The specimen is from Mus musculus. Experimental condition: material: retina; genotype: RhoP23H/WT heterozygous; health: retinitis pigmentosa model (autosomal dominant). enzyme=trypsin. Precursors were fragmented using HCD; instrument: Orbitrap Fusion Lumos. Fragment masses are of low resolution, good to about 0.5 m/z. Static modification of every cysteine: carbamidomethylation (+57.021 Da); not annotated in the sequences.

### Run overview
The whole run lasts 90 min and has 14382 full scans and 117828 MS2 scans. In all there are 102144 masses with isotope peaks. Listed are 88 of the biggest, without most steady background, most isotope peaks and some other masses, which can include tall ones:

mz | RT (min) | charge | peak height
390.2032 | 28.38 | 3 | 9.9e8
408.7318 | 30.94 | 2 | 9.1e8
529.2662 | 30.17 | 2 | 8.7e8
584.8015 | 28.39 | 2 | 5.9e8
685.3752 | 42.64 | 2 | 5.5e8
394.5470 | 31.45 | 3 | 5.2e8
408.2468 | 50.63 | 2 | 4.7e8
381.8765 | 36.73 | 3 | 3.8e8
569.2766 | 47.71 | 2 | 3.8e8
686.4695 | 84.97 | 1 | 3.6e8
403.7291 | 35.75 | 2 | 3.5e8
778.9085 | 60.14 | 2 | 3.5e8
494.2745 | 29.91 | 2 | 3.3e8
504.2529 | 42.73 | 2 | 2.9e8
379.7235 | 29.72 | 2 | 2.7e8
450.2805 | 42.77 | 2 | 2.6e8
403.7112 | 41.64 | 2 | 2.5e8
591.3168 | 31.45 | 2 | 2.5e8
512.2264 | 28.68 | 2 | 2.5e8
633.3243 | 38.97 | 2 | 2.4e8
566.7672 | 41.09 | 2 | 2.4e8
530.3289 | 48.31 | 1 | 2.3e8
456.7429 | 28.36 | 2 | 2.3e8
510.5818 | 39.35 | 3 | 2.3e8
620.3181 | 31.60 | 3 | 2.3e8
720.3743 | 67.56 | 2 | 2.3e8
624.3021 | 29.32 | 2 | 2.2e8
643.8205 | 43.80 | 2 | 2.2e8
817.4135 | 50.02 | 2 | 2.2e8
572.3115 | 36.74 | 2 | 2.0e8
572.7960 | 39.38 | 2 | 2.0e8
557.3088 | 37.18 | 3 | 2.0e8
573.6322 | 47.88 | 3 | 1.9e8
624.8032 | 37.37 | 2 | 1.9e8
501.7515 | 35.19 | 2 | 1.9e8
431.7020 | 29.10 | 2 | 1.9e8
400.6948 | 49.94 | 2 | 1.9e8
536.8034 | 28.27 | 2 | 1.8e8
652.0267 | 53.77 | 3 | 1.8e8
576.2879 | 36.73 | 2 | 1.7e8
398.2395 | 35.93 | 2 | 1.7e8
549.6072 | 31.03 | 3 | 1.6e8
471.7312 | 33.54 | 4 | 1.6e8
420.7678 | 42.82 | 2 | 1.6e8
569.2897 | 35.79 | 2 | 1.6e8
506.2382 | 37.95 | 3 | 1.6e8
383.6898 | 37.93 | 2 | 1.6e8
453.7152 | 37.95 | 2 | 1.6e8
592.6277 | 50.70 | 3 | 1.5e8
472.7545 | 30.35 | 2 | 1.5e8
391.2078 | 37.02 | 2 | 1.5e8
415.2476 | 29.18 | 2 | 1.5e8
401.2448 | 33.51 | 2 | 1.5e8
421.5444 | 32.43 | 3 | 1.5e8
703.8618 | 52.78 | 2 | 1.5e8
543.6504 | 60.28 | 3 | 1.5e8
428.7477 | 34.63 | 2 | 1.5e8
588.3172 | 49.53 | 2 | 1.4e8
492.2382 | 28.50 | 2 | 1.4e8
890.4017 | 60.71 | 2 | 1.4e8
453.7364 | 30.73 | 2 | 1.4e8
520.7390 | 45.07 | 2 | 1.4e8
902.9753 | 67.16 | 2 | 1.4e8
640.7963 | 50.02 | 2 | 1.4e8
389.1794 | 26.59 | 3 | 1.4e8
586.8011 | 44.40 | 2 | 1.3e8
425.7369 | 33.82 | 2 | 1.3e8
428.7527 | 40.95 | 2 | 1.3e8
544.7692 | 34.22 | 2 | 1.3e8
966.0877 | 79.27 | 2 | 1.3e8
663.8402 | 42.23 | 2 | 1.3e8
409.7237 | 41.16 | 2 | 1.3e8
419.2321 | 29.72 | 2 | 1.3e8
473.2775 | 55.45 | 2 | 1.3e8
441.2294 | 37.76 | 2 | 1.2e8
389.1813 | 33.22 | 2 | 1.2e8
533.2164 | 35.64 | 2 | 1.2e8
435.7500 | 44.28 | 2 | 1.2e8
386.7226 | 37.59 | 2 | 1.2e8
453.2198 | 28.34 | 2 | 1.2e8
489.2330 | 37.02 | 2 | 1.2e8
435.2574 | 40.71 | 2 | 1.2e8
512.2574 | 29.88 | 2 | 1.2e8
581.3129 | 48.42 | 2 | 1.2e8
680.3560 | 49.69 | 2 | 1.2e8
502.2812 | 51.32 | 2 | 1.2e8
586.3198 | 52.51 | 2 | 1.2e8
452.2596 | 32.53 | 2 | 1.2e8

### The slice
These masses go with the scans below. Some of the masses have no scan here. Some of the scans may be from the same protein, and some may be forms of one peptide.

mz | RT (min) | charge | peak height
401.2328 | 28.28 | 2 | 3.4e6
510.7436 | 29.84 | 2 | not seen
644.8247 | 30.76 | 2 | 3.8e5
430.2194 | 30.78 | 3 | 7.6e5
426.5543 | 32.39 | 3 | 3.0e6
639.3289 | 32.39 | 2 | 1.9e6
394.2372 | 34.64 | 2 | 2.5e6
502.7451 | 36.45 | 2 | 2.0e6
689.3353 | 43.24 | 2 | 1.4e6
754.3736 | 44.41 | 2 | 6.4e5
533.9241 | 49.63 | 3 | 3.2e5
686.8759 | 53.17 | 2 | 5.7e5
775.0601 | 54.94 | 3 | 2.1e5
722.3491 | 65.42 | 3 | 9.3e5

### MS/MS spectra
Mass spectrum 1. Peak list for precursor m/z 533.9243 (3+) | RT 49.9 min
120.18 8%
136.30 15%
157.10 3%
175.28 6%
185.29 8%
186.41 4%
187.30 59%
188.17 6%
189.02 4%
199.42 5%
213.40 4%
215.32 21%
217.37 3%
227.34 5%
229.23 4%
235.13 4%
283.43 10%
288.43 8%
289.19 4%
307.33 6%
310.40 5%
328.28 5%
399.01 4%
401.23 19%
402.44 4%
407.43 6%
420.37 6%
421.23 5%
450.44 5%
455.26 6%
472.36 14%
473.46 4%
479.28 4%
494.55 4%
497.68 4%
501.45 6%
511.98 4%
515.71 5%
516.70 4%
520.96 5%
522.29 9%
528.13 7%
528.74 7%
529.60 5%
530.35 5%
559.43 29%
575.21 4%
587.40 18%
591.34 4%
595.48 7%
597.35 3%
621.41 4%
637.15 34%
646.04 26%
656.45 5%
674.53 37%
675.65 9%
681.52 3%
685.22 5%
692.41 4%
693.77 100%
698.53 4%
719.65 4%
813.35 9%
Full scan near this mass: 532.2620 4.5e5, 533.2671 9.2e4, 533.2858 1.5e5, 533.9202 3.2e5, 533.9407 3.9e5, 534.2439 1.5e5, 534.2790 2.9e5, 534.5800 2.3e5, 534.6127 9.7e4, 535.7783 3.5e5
Sequence: DTEHSQDLDSALLR
Reliability: firm, 99%
Protein: Rootletin (Crocc, Q8CJ40)
Interpreted peaks:
674.53  y6+
559.43  y5+
401.23  y3+
472.36  y4+
813.35  b7+
675.65  y6+ M+1
288.43  y2+
175.28  y1+
656.45  y6-H2O+
692.41  y12++
473.46  y4+ M+1

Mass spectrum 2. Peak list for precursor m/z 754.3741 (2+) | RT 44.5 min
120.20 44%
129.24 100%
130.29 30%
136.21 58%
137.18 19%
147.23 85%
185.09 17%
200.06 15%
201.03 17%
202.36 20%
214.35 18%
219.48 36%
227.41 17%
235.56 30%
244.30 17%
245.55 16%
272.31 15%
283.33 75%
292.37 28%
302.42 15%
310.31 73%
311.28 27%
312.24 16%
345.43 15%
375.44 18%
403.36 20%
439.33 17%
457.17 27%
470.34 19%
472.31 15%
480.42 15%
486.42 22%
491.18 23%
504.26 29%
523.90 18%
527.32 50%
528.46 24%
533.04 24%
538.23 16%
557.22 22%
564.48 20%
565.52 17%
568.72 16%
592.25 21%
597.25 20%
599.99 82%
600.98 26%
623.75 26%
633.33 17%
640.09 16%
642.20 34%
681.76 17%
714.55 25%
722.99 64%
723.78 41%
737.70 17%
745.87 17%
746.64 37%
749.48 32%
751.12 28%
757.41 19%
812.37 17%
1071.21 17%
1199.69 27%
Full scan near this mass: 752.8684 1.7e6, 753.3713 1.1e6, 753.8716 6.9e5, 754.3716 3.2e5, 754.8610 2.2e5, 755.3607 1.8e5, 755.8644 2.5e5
Sequence: unassigned

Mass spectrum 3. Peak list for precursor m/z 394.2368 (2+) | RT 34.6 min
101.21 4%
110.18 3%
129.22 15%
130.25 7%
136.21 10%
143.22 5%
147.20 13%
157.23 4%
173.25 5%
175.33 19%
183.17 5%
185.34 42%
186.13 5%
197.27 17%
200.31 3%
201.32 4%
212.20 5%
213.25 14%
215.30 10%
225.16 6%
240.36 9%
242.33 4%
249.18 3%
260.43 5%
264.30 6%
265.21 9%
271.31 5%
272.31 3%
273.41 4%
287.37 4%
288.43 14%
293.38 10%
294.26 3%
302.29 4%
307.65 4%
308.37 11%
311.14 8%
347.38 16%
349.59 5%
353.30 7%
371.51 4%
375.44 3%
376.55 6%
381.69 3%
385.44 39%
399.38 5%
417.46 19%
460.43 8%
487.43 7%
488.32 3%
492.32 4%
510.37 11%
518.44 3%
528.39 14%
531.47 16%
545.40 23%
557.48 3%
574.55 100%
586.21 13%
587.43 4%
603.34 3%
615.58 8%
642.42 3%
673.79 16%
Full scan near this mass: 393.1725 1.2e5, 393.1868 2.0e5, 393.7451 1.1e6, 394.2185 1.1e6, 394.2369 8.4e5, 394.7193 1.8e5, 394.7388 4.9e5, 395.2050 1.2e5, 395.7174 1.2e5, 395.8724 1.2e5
Sequence: QQALSLK
Reliability: fair, 75%
Also possible: something unlisted (speculative, 25%)
Protein: Rootletin (Crocc, Q8CJ40) (or a close relative), if the peptide is right
Interpreted peaks:
385.44  precursor-H2O++
347.38  y3+
531.47  y5+
129.22  y1-H2O+
528.39  b5+
147.20  y1+
510.37  b5-H2O+
240.36  b2-NH3+
311.14  b3-NH3+
460.43  y4+
260.43  y2+
242.33  y2-H2O+
101.21  a1+

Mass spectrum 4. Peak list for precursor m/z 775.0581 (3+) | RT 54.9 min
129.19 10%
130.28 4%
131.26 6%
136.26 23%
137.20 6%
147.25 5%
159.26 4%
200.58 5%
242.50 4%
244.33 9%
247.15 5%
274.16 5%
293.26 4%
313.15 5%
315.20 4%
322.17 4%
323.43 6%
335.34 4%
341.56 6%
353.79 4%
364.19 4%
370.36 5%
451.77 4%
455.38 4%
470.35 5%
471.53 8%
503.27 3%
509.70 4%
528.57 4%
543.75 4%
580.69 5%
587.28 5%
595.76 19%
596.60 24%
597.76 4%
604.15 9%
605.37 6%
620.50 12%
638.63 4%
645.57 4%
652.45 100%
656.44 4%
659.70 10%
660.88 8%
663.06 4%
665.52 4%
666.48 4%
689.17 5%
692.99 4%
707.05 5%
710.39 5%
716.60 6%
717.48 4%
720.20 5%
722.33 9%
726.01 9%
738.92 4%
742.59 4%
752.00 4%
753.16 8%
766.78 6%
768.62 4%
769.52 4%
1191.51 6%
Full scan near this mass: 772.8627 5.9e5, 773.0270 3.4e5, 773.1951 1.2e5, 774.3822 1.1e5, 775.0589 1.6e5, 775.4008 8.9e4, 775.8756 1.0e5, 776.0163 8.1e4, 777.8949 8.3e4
Sequence: SAYEAGIQALKPPDAPGPDEAPK with an M+1 precursor
Reliability: fair, 80%
Also possible: SAYEAGIQ(+0.98)ALKPPDAPGPDEAPK (speculative, 5%); something unlisted (speculative, 15%)
Deamidation and a 13C precursor both add about 1 Da.
Protein: Neurabin-2 (Ppp1r9b, Q6R891)
Interpreted peaks, taking the likeliest candidate:
136.26  immonium Y
595.76  y12++
129.19  y1-H2O+
659.70  y13++
244.33  y2+
722.33  y21+++
147.25  y1+
159.26  b2+
322.17  b3+
656.44  y6+
752.00  y15++
315.20  y3+

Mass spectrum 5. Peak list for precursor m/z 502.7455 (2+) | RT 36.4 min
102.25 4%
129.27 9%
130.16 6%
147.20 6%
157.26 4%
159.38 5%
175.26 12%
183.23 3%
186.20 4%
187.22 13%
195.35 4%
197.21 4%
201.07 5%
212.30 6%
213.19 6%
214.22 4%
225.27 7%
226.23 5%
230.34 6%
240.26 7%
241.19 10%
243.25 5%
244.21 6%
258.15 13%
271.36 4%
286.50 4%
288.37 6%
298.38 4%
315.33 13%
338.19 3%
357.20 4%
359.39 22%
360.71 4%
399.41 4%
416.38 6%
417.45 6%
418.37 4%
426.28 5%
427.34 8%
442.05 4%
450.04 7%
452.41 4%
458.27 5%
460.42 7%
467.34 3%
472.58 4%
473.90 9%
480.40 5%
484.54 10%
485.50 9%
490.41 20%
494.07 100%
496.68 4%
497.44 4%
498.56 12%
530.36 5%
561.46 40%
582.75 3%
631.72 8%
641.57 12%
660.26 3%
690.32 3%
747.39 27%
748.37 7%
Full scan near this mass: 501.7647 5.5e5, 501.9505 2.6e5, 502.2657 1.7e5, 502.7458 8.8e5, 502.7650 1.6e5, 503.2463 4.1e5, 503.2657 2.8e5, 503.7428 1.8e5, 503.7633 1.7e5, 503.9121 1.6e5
Sequence: QEGEAMALR
Reliability: firm, 99%
Protein: Rootletin (Crocc, Q8CJ40)
Interpreted peaks:
494.07  precursor-H2O++
561.46  y5+
747.39  y7+
359.39  y3+
490.41  y4+
258.15  b2+
315.33  b3+
175.26  y1+
241.19  b2-NH3+
427.34  b4-NH3+
748.37  y7+ M+1
240.26  b2-H2O+
288.37  y2+
426.28  b4-H2O+
157.26  y1-H2O+

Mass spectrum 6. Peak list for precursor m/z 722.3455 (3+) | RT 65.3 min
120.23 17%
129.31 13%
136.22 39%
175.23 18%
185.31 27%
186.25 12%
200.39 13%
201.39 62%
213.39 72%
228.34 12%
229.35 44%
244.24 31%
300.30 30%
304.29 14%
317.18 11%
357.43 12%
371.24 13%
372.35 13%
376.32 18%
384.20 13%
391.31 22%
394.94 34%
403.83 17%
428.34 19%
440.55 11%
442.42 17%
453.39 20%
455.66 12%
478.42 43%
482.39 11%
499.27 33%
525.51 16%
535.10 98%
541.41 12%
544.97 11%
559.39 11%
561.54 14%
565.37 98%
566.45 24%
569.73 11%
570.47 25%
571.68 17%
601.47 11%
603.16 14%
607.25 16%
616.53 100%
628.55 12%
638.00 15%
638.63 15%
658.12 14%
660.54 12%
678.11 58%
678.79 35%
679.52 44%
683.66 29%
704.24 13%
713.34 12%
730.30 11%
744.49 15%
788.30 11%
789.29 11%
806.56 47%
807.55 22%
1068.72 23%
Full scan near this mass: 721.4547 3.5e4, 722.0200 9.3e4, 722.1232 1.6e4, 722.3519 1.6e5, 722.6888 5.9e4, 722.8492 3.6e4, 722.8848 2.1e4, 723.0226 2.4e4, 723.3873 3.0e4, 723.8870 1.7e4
Sequence: DLAQAALSDTESGVQLSSSER with an M+1 precursor
Reliability: tentative, 55%
Also possible: something unlisted (tentative, 45%)
Protein: Rootletin (Crocc, Q8CJ40), if the peptide is right
Interpreted peaks:
565.37  y5+
201.39  a2+
806.56  y7+
229.35  b2+
478.42  y4+
499.27  b5+
300.30  b3+
683.66  b7+
570.47  b6+
566.45  y5+ M+1
391.31  y3+
807.55  y7+ M+1
453.39  y8++
428.34  b4+
175.23  y1+
403.83  y7++
525.51  y10++
304.29  y2+
660.54  y6-H2O+

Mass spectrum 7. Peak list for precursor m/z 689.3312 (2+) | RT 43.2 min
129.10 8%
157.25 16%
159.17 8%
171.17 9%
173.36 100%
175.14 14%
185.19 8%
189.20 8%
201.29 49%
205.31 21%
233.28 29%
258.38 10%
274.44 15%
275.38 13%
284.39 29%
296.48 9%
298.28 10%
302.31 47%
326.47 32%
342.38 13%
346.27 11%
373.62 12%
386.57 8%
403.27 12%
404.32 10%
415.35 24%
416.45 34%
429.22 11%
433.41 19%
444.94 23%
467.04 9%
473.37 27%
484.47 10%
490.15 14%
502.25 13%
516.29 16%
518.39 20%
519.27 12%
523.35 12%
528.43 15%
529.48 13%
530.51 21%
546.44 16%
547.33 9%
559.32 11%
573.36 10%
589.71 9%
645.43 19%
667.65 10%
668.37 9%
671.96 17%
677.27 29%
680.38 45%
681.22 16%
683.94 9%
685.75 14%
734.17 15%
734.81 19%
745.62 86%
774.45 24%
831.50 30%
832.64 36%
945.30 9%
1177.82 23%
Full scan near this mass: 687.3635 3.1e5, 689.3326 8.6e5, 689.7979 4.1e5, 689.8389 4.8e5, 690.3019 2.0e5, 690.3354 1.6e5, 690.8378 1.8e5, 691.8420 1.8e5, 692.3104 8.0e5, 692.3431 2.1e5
Sequence: TVTMISPEDEQK
Reliability: firm, 99%
Protein: Uncharacterized protein KIAA0513 (Kiaa0513, Q8R0A7)
Interpreted peaks:
173.36  a2+
745.62  y6+
201.29  b2+
302.31  b3+
680.38  precursor-H2O++
832.64  y7+
284.39  b3-H2O+
415.35  b4-H2O+
1177.82  y10+
518.39  a5+
433.41  b4+
546.44  b5+
528.43  b5-H2O+
274.44  a3+
373.62  y6++
258.38  y2-NH3+
589.71  y10++
386.57  y3-H2O+

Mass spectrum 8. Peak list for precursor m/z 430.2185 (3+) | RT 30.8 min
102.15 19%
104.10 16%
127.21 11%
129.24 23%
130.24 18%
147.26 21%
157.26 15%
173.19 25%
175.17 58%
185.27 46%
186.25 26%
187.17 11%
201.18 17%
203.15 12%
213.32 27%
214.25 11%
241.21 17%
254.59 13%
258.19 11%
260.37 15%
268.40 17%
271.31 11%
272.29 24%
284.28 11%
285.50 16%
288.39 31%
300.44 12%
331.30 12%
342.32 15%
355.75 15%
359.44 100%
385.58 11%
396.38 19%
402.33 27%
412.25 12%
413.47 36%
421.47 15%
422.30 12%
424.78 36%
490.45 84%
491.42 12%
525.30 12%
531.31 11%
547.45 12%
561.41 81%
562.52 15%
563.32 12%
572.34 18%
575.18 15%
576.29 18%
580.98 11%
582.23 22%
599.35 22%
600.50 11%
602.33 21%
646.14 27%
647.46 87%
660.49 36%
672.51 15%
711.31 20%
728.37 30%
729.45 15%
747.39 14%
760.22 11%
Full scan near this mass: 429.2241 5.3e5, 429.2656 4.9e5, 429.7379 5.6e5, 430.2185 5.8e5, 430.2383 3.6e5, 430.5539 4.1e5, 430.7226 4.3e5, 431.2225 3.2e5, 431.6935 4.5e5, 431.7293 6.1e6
Against scan 5, this peptide measures about 284.16 Da heavier. Recurring here: that scan's y1+, y2+, y3+, y4+, y5+ and y7+. Shifted by that mass: that scan's b3+ to 599.35 (b5+ here).
Sequence: QRQEGEAMALR
Reliability: firm, 99%
Protein: Rootletin (Crocc, Q8CJ40)
Interpreted peaks:
359.44  y3+
490.45  y4+
561.41  y5+
175.17  y1+
413.47  b3+
288.39  y2+
728.37  b6+
599.35  b5+
104.10  immonium M
729.45  b6+ M+1
562.52  y5+ M+1
157.26  y1-H2O+
747.39  y7+
491.42  y4+ M+1
300.44  b5++
580.98  y10++
600.50  b5+ M+1

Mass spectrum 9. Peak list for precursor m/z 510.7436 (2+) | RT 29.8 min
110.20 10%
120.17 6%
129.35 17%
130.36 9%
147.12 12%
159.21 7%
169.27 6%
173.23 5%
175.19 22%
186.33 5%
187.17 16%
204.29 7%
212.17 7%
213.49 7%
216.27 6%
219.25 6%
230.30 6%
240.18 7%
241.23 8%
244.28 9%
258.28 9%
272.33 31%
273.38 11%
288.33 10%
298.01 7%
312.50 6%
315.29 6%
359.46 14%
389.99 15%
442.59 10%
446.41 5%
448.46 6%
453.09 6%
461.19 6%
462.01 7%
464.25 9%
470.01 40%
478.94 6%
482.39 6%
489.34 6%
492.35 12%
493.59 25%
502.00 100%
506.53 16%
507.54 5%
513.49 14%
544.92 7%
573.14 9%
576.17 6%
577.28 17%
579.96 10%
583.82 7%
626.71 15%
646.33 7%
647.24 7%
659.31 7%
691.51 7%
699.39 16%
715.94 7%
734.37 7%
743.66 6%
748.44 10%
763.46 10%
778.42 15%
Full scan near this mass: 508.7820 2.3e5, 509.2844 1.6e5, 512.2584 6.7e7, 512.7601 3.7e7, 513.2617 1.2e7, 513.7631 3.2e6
Compared with scan 5, this peptide measures about 16.00 Da heavier. Recurring here: that scan's b2+, b3+, y1+, y2+ and y3+. Shifted by that mass: that scan's y4+ to 506.53, y5+ to 577.28, y7+ to 763.46.
Sequence: QEGEAM(+15.99)ALR
Reliability: firm, 99%
Protein: Rootletin (Crocc, Q8CJ40)
Interpreted peaks:
502.00  precursor-H2O++
175.19  y1+
577.28  y5+
506.53  y4+
359.46  y3+
763.46  y7+
288.33  y2+
258.28  b2+
241.23  b2-NH3+
240.18  b2-H2O+
230.30  a2+
315.29  b3+
489.34  y4-NH3+
507.54  y4+ M+1

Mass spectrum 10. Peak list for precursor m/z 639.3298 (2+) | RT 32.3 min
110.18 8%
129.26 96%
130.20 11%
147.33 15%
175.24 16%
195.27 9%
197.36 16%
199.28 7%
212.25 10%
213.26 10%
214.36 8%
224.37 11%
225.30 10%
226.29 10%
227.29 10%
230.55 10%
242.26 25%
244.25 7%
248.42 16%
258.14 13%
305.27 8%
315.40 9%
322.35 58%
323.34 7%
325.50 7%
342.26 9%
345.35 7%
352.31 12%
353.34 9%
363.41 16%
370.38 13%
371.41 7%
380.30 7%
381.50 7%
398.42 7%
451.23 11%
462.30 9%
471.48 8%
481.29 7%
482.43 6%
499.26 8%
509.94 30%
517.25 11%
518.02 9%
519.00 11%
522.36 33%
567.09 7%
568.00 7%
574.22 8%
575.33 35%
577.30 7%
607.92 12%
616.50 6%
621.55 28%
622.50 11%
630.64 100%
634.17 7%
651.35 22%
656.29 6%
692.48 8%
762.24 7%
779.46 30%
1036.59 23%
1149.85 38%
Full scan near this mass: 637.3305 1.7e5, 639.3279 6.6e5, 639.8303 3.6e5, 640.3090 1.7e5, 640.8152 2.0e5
Sequence: KLQEQEAEFR
Reliability: firm, 99%
Protein: Rootletin (Crocc, Q8CJ40)
Interpreted peaks:
630.64  precursor-H2O++
322.35  y2+
1149.85  y9+
575.33  y9++
522.36  y4+
509.94  y8-H2O++
779.46  y6+
242.26  b2+
1036.59  y8+
651.35  y5+
175.24  y1+
370.38  b3+
352.31  b3-H2O+
451.23  y3+
519.00  y8++
224.37  b2-H2O+
342.26  a3+
471.48  a4+
499.26  b4+
305.27  y2-NH3+
481.29  b4-H2O+

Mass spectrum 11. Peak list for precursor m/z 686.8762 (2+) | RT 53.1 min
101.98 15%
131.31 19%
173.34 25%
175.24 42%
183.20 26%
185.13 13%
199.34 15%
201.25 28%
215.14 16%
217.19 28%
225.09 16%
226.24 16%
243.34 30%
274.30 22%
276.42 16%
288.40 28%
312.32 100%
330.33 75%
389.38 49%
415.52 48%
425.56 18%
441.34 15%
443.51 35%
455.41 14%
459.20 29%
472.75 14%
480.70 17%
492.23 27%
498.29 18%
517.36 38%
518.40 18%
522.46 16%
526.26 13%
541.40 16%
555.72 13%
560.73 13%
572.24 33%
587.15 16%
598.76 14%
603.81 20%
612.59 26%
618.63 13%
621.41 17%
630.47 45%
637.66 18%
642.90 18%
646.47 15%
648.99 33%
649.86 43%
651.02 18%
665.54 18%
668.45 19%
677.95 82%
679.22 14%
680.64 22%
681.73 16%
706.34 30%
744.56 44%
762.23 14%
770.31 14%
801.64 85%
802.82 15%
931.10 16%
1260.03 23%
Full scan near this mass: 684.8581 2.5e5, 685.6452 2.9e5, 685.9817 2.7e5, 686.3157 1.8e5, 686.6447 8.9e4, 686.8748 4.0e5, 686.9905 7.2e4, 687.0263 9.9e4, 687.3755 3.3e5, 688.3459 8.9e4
Sequence: ISELEGNLQTLR
Reliability: firm, 99%
Protein: Neurabin-2 (Ppp1r9b, Q6R891)
Interpreted peaks:
312.32  b3-H2O+
801.64  y7+
677.95  precursor-H2O++
330.33  b3+
389.38  y3+
630.47  y5+
744.56  y6+
175.24  y1+
517.36  y4+
443.51  b4+
572.24  b5+
288.40  y2+
201.25  b2+
183.20  b2-H2O+
612.59  y5-H2O+
173.34  a2+
518.40  y4+ M+1
587.15  y10++
522.46  y9++
802.82  y7+ M+1

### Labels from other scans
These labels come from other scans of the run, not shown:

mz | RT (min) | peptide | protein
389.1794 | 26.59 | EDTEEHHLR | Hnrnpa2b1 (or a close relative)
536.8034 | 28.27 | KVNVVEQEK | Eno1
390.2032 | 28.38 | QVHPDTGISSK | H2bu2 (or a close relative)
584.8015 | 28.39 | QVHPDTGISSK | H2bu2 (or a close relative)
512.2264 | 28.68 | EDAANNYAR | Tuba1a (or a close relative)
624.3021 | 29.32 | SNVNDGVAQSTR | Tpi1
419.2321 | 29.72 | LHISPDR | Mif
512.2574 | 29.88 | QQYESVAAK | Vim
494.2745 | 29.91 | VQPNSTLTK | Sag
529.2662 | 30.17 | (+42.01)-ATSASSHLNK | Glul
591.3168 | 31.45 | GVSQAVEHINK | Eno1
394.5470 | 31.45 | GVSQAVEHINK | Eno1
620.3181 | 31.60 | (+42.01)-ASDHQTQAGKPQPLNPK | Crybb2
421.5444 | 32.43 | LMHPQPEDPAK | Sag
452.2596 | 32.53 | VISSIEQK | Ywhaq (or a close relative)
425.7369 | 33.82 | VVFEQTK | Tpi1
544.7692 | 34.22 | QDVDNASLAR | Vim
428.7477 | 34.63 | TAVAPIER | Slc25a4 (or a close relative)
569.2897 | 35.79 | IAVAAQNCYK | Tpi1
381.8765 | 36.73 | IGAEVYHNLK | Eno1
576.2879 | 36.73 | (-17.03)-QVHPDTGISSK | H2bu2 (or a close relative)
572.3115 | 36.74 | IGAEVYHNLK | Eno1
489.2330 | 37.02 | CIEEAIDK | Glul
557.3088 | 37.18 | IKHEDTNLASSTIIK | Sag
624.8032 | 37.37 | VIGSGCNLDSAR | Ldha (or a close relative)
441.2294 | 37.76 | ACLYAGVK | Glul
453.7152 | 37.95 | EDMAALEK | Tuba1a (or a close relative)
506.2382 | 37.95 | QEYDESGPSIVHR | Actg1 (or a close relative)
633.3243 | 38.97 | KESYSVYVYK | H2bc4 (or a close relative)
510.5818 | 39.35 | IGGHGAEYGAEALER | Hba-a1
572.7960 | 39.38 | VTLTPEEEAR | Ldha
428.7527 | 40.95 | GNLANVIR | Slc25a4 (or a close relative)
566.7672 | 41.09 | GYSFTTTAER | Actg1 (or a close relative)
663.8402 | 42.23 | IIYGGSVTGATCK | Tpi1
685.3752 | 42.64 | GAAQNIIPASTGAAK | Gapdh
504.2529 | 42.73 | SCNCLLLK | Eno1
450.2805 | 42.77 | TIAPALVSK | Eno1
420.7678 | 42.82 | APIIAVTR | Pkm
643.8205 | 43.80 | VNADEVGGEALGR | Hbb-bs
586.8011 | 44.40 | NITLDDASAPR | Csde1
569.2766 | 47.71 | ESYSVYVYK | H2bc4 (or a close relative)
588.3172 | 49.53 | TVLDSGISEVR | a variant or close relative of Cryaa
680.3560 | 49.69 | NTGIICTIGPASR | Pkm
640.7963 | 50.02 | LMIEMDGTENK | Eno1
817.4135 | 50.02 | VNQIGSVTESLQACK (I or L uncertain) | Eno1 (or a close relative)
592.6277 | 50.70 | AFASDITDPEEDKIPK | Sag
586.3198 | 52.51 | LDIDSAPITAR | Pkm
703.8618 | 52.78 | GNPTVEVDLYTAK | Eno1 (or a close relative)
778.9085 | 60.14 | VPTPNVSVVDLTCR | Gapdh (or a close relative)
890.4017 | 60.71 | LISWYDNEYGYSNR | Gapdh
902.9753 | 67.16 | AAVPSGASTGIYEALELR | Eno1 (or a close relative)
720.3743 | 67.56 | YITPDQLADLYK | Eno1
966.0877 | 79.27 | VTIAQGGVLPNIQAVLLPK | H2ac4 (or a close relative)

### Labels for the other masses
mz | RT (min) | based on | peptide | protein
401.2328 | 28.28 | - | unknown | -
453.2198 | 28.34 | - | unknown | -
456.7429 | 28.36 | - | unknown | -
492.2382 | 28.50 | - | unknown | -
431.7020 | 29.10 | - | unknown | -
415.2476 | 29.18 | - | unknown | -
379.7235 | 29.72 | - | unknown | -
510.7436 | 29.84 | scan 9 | QEGEAM(+15.99)ALR | Crocc
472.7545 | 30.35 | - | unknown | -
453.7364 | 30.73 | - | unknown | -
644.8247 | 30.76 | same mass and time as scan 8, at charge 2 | QRQEGEAMALR | Crocc
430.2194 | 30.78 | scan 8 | QRQEGEAMALR | Crocc
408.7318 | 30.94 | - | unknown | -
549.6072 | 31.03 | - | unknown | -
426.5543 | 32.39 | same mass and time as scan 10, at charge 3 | KLQEQEAEFR | Crocc
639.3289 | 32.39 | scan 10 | KLQEQEAEFR | Crocc
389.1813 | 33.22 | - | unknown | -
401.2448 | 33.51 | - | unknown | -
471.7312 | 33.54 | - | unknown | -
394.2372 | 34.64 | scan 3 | QQALSLK (uncertain) | Crocc (or a close relative), if the peptide is right
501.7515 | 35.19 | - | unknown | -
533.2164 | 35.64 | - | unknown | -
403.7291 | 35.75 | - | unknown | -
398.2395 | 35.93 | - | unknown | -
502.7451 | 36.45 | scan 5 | QEGEAMALR | Crocc
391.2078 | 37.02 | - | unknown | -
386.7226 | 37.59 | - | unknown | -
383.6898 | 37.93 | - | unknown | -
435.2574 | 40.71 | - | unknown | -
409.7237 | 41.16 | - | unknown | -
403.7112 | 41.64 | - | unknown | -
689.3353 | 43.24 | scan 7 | TVTMISPEDEQK | Kiaa0513
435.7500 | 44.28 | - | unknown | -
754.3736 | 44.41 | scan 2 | unknown | -
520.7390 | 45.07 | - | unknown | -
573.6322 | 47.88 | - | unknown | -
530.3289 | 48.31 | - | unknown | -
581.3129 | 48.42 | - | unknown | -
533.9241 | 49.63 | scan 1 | DTEHSQDLDSALLR | Crocc
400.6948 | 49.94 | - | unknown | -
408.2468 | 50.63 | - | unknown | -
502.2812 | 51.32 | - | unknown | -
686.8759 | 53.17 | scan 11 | ISELEGNLQTLR | Ppp1r9b
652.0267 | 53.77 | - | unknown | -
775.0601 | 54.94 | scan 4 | SAYEAGIQALKPPDAPGPDEAPK with an M+1 precursor (uncertain) | Ppp1r9b
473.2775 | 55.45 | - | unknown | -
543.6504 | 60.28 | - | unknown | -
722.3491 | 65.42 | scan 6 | DLAQAALSDTESGVQLSSSER with an M+1 precursor (uncertain) | Crocc, if the peptide is right
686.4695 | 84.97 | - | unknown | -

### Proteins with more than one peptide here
- Scans 1, 5, 8, 9 and 10: 4 peptides of Rootletin (Crocc, Q8CJ40). These scans cover residues 210-223, 1352-1361 and 1814-1824 of its 2009 residues. Scans 3 and 6 may belong here too.
- Scans 4 and 11: 2 peptides of Neurabin-2 (Ppp1r9b, Q6R891). These scans cover residues 21-43 and 801-812 of its 817 residues.